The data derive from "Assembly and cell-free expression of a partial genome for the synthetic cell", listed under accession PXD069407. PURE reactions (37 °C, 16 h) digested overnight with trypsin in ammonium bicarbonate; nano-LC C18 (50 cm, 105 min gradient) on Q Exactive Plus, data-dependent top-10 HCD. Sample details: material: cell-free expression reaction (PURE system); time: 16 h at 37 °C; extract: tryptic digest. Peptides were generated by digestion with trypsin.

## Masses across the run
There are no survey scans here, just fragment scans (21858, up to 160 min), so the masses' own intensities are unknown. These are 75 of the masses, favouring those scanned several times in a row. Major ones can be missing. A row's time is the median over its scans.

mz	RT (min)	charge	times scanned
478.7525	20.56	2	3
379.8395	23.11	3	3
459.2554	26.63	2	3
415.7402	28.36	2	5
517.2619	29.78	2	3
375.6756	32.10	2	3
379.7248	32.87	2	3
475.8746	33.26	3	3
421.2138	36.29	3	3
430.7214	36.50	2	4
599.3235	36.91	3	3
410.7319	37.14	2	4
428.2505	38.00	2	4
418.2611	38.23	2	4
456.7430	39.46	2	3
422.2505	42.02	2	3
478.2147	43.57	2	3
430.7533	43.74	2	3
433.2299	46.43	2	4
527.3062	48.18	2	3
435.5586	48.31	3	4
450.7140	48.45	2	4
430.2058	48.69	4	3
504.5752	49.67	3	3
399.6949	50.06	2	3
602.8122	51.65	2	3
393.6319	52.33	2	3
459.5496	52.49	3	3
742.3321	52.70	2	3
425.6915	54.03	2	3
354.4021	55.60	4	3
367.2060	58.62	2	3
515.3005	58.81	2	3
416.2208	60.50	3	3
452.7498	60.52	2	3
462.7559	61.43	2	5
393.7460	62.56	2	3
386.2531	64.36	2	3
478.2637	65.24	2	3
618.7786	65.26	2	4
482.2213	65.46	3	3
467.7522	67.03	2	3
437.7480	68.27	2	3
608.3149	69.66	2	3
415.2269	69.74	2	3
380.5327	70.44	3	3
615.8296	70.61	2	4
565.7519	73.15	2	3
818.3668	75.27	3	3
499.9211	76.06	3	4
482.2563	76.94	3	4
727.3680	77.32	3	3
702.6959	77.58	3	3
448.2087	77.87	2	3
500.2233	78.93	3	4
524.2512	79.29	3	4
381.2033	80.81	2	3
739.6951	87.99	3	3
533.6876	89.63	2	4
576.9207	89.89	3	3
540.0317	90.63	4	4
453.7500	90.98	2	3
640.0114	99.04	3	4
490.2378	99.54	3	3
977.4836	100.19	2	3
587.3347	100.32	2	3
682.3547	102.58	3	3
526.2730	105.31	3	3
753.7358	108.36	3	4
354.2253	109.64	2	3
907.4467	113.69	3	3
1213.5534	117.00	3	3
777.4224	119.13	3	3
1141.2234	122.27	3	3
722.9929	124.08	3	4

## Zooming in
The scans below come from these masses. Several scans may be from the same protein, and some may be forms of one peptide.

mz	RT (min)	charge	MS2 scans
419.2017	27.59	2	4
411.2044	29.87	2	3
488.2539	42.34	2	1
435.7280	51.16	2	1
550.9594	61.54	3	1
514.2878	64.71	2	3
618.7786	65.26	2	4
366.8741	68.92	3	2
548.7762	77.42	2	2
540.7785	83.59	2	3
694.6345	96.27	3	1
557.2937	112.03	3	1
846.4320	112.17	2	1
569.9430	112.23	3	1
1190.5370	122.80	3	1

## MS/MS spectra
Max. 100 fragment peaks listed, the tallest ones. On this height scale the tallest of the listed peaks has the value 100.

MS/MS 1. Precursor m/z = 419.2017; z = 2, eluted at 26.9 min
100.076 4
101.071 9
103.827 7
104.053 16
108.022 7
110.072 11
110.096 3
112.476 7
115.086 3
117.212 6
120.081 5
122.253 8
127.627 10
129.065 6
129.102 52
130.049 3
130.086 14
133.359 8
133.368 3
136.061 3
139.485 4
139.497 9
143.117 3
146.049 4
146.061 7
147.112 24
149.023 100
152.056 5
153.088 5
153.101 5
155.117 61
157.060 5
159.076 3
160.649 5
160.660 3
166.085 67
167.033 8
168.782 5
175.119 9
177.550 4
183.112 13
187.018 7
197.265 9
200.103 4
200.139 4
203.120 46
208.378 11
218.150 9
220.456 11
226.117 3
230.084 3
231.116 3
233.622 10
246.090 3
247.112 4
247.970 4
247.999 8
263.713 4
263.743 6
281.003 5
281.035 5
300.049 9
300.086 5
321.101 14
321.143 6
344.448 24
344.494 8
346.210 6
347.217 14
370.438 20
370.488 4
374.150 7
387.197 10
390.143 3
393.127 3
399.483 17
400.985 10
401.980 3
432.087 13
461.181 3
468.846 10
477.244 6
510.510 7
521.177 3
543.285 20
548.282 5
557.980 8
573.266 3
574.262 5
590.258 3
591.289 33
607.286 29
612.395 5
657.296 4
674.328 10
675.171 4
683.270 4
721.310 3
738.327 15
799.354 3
Rank 1: VM(+15.99)NMQAK
Assignment confidence: medium, 80%
Other contenders: VMNM(+15.99)QAK [very low, 5%]
Protein: Large ribosomal subunit protein bL25 (rplY, P68919, Escherichia coli)
Peak assignments, taking the likeliest candidate:
101.071,Imm-Q
104.053,Imm-M
129.102,y1-H2O
130.086,y1-NH3
147.112,y1
183.112,b2-CH4SO
200.139,y2-H2O
218.150,y2
247.112,b2
346.210,y3
477.244,y4
574.262,y5-NH3
591.289,y5
674.328,y6-CH4SO
721.310,y6-NH3
738.327,y6

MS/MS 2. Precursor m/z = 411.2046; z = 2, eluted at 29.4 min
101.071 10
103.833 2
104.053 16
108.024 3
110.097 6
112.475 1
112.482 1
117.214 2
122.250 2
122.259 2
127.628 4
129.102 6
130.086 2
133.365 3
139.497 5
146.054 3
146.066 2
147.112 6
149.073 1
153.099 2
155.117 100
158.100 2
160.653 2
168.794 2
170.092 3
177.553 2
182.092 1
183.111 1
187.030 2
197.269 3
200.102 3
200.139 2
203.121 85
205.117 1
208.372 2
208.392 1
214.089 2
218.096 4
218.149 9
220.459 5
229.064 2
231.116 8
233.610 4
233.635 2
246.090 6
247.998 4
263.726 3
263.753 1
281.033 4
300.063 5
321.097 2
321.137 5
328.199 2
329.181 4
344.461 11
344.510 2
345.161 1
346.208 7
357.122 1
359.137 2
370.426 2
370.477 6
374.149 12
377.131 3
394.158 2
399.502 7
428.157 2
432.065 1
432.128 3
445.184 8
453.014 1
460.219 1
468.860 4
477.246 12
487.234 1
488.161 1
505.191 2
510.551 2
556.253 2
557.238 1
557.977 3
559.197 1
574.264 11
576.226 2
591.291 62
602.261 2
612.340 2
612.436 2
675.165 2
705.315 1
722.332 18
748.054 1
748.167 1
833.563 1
Rank 1: VMNMQAK
Assignment confidence: high, 99%
Protein: Large ribosomal subunit protein bL25 (rplY, P68919, Escherichia coli)
Peak assignments:
101.071,Imm-Q
104.053,Imm-M
129.102,y1-H2O
130.086,y1-NH3
147.112,y1
200.102,int QA
200.139,y2-H2O
203.121,a2
218.096,int MN-CO
218.149,y2
231.116,b2
246.090,int MN
328.199,y3-H2O
329.181,y3-NH3
345.161,b3
346.208,y3
374.149,int NMQ
377.131,int MNM
445.184,int NMQA
460.219,y4-NH3
477.246,y4
505.191,int MNMQ
574.264,y5-NH3
591.291,y5
722.332,y6

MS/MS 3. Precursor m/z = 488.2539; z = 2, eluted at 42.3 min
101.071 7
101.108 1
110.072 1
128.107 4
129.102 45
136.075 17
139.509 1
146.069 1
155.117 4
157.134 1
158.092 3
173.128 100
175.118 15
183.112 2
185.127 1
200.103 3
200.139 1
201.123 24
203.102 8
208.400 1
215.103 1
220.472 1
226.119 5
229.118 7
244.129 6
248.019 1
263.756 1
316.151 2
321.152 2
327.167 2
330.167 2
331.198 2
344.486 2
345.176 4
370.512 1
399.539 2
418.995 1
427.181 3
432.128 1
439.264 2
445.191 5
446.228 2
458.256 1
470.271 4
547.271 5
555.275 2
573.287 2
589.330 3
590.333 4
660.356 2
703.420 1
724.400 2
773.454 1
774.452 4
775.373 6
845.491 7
Rank 1: TVDLTDKPS
Assignment confidence: high, 99%
Protein: Bifunctional polymyxin resistance protein ArnA (arnA, P77398, Escherichia coli)
Peak assignments:
101.108,Imm-K
173.128,a2
183.112,b2-H2O
201.123,b2
203.102,y2
215.103,y4-NH3^2
229.118,int DL
244.129,int DK
316.151,b3
327.167,int TDK-H2O
330.167,int DLT
331.198,y3
345.176,int TDK
445.191,int DLTD
446.228,y4
547.271,y5
660.356,y6
775.373,y7

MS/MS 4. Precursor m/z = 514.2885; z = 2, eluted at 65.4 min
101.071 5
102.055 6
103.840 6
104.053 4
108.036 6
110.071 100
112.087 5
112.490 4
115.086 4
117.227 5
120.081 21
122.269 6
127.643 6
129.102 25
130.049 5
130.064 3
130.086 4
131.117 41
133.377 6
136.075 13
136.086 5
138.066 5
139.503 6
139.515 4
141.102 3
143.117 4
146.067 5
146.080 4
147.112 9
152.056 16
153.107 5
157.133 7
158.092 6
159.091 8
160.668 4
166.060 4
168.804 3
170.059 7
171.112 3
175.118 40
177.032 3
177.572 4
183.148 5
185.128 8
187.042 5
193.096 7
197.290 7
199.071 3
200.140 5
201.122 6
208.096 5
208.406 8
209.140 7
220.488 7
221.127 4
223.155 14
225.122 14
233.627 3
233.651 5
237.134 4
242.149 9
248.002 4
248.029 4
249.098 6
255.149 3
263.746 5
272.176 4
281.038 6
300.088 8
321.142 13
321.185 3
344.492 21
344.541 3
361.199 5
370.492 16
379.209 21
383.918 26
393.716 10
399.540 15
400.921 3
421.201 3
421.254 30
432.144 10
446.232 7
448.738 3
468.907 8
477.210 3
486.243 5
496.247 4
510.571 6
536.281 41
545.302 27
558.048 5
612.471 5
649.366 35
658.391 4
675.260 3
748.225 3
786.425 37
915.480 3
Rank 1: LQHIDFVR
Assignment confidence: high, 99%
Protein: Large ribosomal subunit protein bL25 (rplY, P68919, Escherichia coli)
Peak assignments:
101.071,Imm-Q
110.071,Imm-H
112.087,Imm-R-NH3
120.081,Imm-F
158.092,y1-NH3
175.118,y1
225.122,b2-NH3
242.149,b2
361.199,b3-H2O
379.209,b3
393.716,y6^2
421.254,y3
448.738,y7-H2O^2
536.281,y4
649.366,y5
786.425,y6

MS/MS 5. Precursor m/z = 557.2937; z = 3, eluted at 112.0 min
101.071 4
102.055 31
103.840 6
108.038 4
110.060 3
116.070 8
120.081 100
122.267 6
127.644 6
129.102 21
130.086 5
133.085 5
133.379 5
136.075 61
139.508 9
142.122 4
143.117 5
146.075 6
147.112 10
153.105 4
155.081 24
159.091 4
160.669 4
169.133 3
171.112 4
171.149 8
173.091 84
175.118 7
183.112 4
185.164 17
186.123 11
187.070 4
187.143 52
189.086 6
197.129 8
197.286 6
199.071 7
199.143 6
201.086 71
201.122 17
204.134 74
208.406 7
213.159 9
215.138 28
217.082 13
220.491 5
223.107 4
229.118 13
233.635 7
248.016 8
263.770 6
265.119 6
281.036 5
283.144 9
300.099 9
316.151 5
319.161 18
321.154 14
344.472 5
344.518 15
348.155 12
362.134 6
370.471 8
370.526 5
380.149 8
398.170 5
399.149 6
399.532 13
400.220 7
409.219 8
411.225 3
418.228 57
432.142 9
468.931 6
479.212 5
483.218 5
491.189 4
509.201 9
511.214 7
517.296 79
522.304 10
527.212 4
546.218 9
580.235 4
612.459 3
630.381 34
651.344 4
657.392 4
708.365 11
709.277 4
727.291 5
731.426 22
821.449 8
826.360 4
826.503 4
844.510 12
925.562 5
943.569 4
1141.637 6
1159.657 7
Rank 1: AEFYSEVLTIVVDGK
Assignment confidence: high, 99%
Protein: Large ribosomal subunit protein bL25 (rplY, P68919, Escherichia coli)
Peak assignments:
102.055,Imm-E
120.081,Imm-F
129.102,y1-H2O
130.086,y1-NH3
136.075,Imm-Y
147.112,y1
171.149,int VV-CO
173.091,a2
185.164,int VL-CO
186.123,y2-H2O
187.143,int LT-CO
189.086,int SE-CO
197.129,int LT-H2O
199.071,int SE-H2O
199.143,int VV
201.086,b2
201.122,int EV-CO
204.134,y2
213.159,int VL
215.138,int LT
217.082,int SE
229.118,int EV
316.151,int SEV
319.161,y3
348.155,b3
398.170,int FYS
400.220,y4-H2O
418.228,y4
479.212,int YSEV
511.214,b4
517.296,y5
527.212,int EFYS
580.235,b5-H2O
630.381,y6
709.277,b6-H2O
727.291,b6
731.426,y7
826.360,b7
826.503,y8-H2O
844.510,y8
925.562,y9-H2O
943.569,y9
1141.637,y11-H2O
1159.657,y11

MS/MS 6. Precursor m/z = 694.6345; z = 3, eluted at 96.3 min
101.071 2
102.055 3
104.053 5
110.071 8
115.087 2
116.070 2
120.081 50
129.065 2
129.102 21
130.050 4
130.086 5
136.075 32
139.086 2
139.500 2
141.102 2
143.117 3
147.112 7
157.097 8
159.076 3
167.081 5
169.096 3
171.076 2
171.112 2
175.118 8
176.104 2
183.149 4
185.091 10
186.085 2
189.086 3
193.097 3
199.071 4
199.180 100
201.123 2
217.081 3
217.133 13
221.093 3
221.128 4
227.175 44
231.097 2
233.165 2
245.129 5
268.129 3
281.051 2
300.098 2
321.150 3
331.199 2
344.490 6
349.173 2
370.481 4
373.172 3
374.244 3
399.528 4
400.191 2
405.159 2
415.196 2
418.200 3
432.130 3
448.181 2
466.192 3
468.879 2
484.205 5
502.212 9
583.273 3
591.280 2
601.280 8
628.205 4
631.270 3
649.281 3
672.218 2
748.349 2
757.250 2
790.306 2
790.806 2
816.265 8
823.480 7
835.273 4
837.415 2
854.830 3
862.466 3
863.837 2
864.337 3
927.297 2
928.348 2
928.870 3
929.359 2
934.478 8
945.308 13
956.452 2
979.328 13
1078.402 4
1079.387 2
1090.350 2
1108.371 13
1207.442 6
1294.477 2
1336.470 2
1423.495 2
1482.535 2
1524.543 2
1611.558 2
Rank 1: IIFPSTSEVYGMC(+305.07)SDK
Assignment confidence: fairly high, 90%
Protein: Bifunctional polymyxin resistance protein ArnA (arnA, P77398, Escherichia coli)
Peak assignments:
102.055,Imm-E
104.053,Imm-M
120.081,Imm-F
129.102,y1-H2O
130.086,y1-NH3
136.075,Imm-Y
147.112,y1
157.097,int PS-CO
167.081,int PS-H2O
171.076,int ST-H2O
185.091,int PS
189.086,int ST
193.097,int YG-CO
199.071,int SE-H2O
199.180,a2
217.081,int SE
217.133,int FP-CO
221.093,int YG
227.175,b2
245.129,int FP
349.173,y3
373.172,int PSTS
374.244,b3
405.159,int STSE
502.212,int PSTSE
601.280,int PSTSEV
757.250,y4
854.830,y13^2
927.297,y6-H2O
928.348,y14^2
945.308,y6
1090.350,y7-H2O
1108.371,y7
1207.442,y8
1336.470,y9
1423.495,y10
1524.543,y11

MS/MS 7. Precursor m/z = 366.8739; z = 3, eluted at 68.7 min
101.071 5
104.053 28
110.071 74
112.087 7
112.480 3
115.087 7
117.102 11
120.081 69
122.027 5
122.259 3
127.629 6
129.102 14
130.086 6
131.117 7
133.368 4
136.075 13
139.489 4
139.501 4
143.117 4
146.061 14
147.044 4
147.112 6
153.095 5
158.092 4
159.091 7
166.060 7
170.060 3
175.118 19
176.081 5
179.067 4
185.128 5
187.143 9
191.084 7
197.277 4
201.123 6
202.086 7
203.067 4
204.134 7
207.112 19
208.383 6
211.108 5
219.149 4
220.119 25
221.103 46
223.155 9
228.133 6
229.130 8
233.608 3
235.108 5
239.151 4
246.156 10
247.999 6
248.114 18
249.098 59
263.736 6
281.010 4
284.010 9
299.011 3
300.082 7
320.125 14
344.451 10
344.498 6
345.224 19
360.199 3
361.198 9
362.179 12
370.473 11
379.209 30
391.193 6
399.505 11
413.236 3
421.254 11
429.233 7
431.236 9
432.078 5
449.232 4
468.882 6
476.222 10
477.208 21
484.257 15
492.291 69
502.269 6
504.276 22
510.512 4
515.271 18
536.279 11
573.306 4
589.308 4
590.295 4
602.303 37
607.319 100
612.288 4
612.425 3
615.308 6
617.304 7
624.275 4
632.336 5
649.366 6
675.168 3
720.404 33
Compared with scan 4, this peptide measures about 71.04 Da heavier. The peaks in common include that scan's b3. Moved by the same mass, divided by the ion's charge: that scan's y1 to 246.156 (y2 here), y5 to 720.404 (y6 here), y6^2 to 429.233 (y7^2 here).
Rank 1: LQHIDFVRA
Assignment confidence: high, 99%
Protein: Large ribosomal subunit protein bL25 (rplY, P68919, Escherichia coli)
Peak assignments:
101.071,Imm-Q
110.071,Imm-H
112.087,Imm-R-NH3
120.081,Imm-F
229.130,y2-NH3
246.156,y2
345.224,y3
361.198,parent-NH3^3
362.179,b3-NH3
379.209,b3
429.233,y7^2
484.257,y8-H2O^2
492.291,b4
589.308,b5-H2O
590.295,b5-NH3
607.319,b5
720.404,y6

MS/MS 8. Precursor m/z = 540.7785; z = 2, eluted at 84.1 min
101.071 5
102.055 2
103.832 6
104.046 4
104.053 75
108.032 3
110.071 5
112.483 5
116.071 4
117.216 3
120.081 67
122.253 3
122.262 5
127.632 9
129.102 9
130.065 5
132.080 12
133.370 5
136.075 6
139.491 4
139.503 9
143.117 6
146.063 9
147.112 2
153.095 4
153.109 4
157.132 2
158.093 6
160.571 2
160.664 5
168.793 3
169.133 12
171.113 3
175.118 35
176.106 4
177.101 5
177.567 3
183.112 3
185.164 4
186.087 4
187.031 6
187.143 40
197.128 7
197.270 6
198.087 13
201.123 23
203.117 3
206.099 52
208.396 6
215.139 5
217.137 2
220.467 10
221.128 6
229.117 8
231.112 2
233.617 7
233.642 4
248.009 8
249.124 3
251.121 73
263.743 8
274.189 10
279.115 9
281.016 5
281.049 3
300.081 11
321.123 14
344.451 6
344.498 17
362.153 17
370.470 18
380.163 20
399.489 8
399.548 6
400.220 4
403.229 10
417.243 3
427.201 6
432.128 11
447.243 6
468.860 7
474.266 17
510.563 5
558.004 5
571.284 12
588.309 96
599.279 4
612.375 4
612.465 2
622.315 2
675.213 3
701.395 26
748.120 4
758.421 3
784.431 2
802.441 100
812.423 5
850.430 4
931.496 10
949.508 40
Rank 1: MFTINAEVR
Assignment confidence: high, 99%
Protein: Large ribosomal subunit protein bL25 (rplY, P68919, Escherichia coli)
Peak assignments:
102.055,Imm-E
104.053,Imm-M
120.081,Imm-F
158.093,y1-NH3
175.118,y1
186.087,int NA
187.143,int TI-CO
197.128,int TI-H2O
201.123,int EV-CO
215.139,int TI
221.128,int FT-CO
229.117,int EV
231.112,int FT-H2O
249.124,int FT
251.121,a2
274.189,y2
279.115,b2
362.153,b3-H2O
380.163,b3
400.220,int TINA
403.229,y3
474.266,y4
571.284,y5-NH3
588.309,y5
701.395,y6
784.431,y7-H2O
802.441,y7
931.496,y8-H2O
949.508,y8

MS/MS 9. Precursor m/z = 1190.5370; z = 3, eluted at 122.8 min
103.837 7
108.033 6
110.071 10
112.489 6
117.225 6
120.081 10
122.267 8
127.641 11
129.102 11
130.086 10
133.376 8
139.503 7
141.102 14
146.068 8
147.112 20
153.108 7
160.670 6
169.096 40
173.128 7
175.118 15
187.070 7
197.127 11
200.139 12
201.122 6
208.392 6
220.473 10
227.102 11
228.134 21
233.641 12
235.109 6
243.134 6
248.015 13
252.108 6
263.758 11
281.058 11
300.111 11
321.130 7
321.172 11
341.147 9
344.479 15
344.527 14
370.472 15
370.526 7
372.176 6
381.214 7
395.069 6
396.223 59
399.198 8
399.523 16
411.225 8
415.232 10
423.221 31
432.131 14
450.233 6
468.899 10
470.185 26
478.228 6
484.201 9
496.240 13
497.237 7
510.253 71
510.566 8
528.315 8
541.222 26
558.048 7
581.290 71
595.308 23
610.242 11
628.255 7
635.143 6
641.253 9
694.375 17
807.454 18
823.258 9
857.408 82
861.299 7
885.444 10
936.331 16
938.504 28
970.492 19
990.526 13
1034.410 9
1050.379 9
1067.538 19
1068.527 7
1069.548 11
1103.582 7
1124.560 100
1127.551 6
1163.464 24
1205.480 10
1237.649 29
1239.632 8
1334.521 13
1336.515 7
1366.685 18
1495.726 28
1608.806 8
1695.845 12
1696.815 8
Rank 1: C(+305.07)DGEIINIGNPENEASIEELGEMLLASFEK
Assignment confidence: fairly high, 85%
Other contenders: anything else [very low, 15%]
Protein: Bifunctional polymyxin resistance protein ArnA (arnA, P77398, Escherichia coli)
Peak assignments:
120.081,Imm-F
129.102,y1-H2O
130.086,y1-NH3
147.112,y1
372.176,int IEE
399.198,int NIGN
423.221,y3
470.185,int PENE
510.253,y4
541.222,int PENEA
581.290,y5
628.255,int PENEAS
694.375,y6
807.454,y7
823.258,b5
936.331,b6
938.504,y8
1050.379,b7
1067.538,y9
1124.560,y10
1163.464,b8
1237.649,y11
1334.521,b10
1366.685,y12
1495.726,y13
1608.806,y14
1695.845,y15

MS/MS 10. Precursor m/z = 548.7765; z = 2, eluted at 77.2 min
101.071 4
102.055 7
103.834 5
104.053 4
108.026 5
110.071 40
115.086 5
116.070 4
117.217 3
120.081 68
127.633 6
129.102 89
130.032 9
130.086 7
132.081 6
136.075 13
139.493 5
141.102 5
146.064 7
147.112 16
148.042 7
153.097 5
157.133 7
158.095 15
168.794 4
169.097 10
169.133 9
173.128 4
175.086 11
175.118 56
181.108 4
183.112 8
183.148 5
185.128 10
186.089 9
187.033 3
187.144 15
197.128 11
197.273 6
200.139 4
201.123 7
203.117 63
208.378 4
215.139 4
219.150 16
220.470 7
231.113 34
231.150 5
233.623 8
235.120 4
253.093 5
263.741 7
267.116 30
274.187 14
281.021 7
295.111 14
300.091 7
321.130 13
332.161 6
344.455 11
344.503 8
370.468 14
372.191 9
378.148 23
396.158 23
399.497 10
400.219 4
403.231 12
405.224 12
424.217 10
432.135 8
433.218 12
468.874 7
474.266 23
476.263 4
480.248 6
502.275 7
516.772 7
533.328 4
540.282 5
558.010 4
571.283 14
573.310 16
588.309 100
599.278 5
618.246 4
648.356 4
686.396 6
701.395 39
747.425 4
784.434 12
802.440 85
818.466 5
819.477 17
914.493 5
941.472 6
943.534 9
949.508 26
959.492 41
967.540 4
Compared with scan 8, this peptide measures about 16.00 Da heavier. Shared peaks include scan 8's y1, y2, y3, y4, y5, y6, y7 and y8. Shifted by that mass: scan 8's b2 to 295.111, b3 to 396.158.
Rank 1: M(+15.99)FTINAEVR
Assignment confidence: high, 99%
Protein: Large ribosomal subunit protein bL25 (rplY, P68919, Escherichia coli)
Peak assignments:
102.055,Imm-E
104.053,Imm-M
120.081,Imm-F
175.118,y1
186.089,int NA
187.144,int TI-CO
197.128,int TI-H2O
215.139,int TI
231.113,b2-CH4SO
267.116,a2
274.187,y2
295.111,b2
332.161,b3-CH4SO
378.148,b3-H2O
396.158,b3
400.219,int TINA
403.231,y3
474.266,y4
571.283,y5-NH3
588.309,y5
701.395,y6
784.434,y7-H2O
802.440,y7
949.508,y8

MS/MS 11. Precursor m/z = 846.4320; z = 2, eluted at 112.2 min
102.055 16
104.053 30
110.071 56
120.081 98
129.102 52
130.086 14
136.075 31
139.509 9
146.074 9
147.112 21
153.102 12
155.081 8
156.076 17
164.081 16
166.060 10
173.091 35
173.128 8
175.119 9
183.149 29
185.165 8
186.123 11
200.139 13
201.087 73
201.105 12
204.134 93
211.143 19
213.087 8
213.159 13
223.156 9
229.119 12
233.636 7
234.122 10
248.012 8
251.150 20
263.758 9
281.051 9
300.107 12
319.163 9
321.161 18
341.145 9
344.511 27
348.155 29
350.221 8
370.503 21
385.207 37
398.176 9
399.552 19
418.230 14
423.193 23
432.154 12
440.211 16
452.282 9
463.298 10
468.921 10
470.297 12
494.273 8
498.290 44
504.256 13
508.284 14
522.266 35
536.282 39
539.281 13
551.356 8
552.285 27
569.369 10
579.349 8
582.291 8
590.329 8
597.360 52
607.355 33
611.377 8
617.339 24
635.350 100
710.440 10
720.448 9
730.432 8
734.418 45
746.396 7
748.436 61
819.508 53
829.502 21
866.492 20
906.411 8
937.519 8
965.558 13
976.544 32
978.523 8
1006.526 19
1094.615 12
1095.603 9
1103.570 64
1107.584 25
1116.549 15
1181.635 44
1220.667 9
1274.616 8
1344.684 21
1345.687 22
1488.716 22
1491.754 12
Relative to scan 5, the neutral mass is about 21.99 Da heavier. Shared peaks include that scan's b2, b3, y1 and y2. Shifted by that mass: that scan's y3 to 341.145, y4 to 440.211, y5 to 539.281, y8 to 866.492, y9 to 965.558.
Rank 1: AEFYSEVLTIVVDGK, carrying a sodium ion in place of a proton (+21.982 Da) at an undetermined site
Assignment confidence: fairly high, 90%
Protein: Large ribosomal subunit protein bL25 (rplY, P68919, Escherichia coli)
Peak assignments:
102.055,Imm-E
120.081,Imm-F
129.102,y1-H2O
130.086,y1-NH3
136.075,Imm-Y
147.112,y1
173.091,a2
186.123,y2-H2O
201.087,b2
204.134,y2
341.145,y3
348.155,b3
423.193,y4-NH3
440.211,y4
539.281,y5
635.350,y6-NH3
746.396,y13^2
866.492,y8
965.558,y9
1094.615,y10
1181.635,y11
1344.684,y12
1345.687,y12 iso1
1488.716,b13
1491.754,y13

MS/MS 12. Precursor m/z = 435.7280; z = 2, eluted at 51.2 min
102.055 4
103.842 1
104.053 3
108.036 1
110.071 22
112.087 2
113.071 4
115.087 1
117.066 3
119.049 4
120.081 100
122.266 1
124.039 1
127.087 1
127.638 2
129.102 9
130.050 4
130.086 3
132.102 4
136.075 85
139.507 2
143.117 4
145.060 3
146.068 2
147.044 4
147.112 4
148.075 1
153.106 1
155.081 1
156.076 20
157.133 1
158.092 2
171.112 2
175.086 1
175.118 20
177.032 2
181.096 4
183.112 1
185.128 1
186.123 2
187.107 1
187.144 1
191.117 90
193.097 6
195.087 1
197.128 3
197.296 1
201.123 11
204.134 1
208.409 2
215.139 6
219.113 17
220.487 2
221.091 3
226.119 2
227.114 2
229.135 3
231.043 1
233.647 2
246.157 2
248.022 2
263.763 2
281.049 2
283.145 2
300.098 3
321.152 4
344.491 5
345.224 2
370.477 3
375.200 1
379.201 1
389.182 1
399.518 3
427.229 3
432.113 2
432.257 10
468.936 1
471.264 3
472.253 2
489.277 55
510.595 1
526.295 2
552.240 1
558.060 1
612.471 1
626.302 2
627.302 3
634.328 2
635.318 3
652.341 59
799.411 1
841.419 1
Rank 1: AFYGSVAR
Assignment confidence: high, 99%
Protein: Bifunctional polymyxin resistance protein ArnA (arnA, P77398, Escherichia coli)
Peak assignments:
112.087,Imm-R-NH3
117.066,int GS-CO
120.081,Imm-F
136.075,Imm-Y
143.117,int VA-CO
145.060,int GS
158.092,y1-NH3
171.112,int VA
175.118,y1
187.107,int SV
191.117,a2
193.097,int YG-CO
219.113,b2
221.091,int YG
246.157,y2
345.224,y3
432.257,y4
471.264,y5-H2O
472.253,y5-NH3
489.277,y5
634.328,y6-H2O
635.318,y6-NH3
652.341,y6
799.411,y7

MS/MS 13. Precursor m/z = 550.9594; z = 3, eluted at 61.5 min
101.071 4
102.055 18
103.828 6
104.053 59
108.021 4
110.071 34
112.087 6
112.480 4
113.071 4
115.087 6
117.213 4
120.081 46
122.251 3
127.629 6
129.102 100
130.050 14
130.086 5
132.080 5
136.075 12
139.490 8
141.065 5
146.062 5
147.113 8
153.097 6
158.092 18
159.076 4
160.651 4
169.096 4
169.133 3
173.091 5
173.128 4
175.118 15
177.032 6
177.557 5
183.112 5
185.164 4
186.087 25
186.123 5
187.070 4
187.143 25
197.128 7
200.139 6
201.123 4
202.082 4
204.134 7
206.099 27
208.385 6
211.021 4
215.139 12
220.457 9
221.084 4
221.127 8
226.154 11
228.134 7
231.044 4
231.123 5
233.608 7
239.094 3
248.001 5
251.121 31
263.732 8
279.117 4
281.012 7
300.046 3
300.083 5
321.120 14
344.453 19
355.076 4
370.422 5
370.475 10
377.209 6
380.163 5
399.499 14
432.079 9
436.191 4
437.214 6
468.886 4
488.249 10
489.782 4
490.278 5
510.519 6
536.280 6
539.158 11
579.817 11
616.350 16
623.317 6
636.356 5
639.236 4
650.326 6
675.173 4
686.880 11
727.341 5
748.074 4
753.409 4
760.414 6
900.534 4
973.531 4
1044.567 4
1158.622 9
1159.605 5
Compared with scan 8, this peptide measures about 570.31 Da heavier. Recurring here: that scan's b2 and b3. Shifted by that mass: scan 8's y3 to 973.531 (y8 here), y4 to 1044.567 (y9 here), y5 to 1158.622 (y10 here).
Rank 1: MFTINAEVRKEQGK
Assignment confidence: high, 99%
Protein: Large ribosomal subunit protein bL25 (rplY, P68919, Escherichia coli)
Peak assignments:
101.071,Imm-Q
102.055,Imm-E
104.053,Imm-M
112.087,Imm-R-NH3
120.081,Imm-F
129.102,y1-H2O
130.086,y1-NH3
147.113,y1
186.123,y2-H2O
204.134,y2
231.123,y4^2
251.121,a2
279.117,b2
380.163,b3
579.817,y10^2
636.356,y11^2
686.880,y12^2
760.414,y13^2
973.531,y8
1044.567,y9
1158.622,y10

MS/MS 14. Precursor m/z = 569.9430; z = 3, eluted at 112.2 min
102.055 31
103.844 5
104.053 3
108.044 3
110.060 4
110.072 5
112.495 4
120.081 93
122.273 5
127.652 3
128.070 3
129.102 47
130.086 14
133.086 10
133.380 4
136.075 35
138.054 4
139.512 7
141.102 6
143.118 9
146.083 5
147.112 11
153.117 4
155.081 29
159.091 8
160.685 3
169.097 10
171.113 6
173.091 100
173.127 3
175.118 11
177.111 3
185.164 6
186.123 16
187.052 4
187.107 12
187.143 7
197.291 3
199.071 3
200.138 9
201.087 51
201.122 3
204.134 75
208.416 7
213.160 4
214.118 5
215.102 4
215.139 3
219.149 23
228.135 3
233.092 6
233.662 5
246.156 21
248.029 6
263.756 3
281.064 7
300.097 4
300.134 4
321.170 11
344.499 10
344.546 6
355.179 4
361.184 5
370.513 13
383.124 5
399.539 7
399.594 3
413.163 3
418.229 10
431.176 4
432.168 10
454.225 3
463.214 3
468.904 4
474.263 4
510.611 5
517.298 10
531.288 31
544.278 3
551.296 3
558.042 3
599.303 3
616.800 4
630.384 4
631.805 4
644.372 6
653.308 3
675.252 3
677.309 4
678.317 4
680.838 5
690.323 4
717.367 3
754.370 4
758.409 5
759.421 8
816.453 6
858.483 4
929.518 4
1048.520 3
Compared with scan 5, the neutral mass is about 37.95 Da heavier. Shared peaks include scan 5's b2, y1, y2, y4, y5 and y6.
Rank 1: AEFYSEVLTIVVDGK with a calcium ion in place of two protons (+37.947 Da) (unlocalised)
Assignment confidence: fairly high, 90%
Protein: Large ribosomal subunit protein bL25 (rplY, P68919, Escherichia coli)
Peak assignments:
102.055,Imm-E
120.081,Imm-F
129.102,y1-H2O
130.086,y1-NH3
136.075,Imm-Y
147.112,y1
173.091,a2
185.164,int VL-CO
186.123,y2-H2O
187.107,y2-NH3
187.143,int LT-CO
201.087,b2
204.134,y2
213.160,int VL
215.102,int VD
215.139,int LT
418.229,y4
454.225,y12^3
517.298,y5
599.303,y11^2
630.384,y6
680.838,y12^2
754.370,y13^2

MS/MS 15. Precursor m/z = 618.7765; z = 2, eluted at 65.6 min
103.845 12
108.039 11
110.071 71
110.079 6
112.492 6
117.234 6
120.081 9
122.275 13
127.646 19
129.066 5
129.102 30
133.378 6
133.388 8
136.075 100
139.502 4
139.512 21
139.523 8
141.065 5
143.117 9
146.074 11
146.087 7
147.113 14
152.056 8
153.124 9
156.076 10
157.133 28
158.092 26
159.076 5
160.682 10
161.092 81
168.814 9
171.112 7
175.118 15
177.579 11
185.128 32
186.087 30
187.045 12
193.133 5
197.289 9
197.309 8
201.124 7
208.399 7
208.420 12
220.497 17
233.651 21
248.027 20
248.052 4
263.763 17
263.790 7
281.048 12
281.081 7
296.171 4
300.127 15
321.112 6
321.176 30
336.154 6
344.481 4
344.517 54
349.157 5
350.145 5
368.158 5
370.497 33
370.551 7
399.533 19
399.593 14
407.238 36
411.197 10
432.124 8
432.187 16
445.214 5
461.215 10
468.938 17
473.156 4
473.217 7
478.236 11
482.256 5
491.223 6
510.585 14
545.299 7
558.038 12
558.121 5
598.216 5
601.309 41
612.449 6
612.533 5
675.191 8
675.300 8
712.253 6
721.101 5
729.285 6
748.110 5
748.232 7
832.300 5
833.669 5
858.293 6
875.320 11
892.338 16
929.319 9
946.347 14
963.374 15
Rank 1: none found

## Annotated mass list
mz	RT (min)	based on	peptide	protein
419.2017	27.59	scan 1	VM(+15.99)NMQAK (site uncertain)	rplY
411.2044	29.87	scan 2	VMNMQAK	rplY
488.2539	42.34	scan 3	TVDLTDKPS	arnA
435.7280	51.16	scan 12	AFYGSVAR	arnA
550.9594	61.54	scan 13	MFTINAEVRKEQGK	rplY
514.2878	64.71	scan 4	LQHIDFVR	rplY
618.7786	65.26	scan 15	unknown	-
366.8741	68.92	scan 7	LQHIDFVRA	rplY
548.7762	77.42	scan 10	M(+15.99)FTINAEVR	rplY
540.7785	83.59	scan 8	MFTINAEVR	rplY
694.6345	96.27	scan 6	IIFPSTSEVYGMC(+305.07)SDK	arnA
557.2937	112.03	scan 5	AEFYSEVLTIVVDGK	rplY
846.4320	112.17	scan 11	AEFYSEVLTIVVDGK with a sodium ion in place of a proton (+21.982 Da) (unlocalised)	rplY
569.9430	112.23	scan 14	AEFYSEVLTIVVDGK with a calcium ion in place of two protons (+37.947 Da) (unlocalised)	rplY
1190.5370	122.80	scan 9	C(+305.07)DGEIINIGNPENEASIEELGEMLLASFEK	arnA

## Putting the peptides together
- Scans 1, 2, 4, 5, 7, 8, 10, 11, 13 and 14: 6 peptides of Large ribosomal subunit protein bL25 (rplY, P68919, Escherichia coli). These scans cover residues 1-14, 47-68 and 86-94 of its 94 residues.
- Scans 3, 6, 9 and 12: 4 peptides of Bifunctional polymyxin resistance protein ArnA (arnA, P77398, Escherichia coli). These scans cover residues 40-47, 427-442, 558-587 and 652-660 of its 660 residues.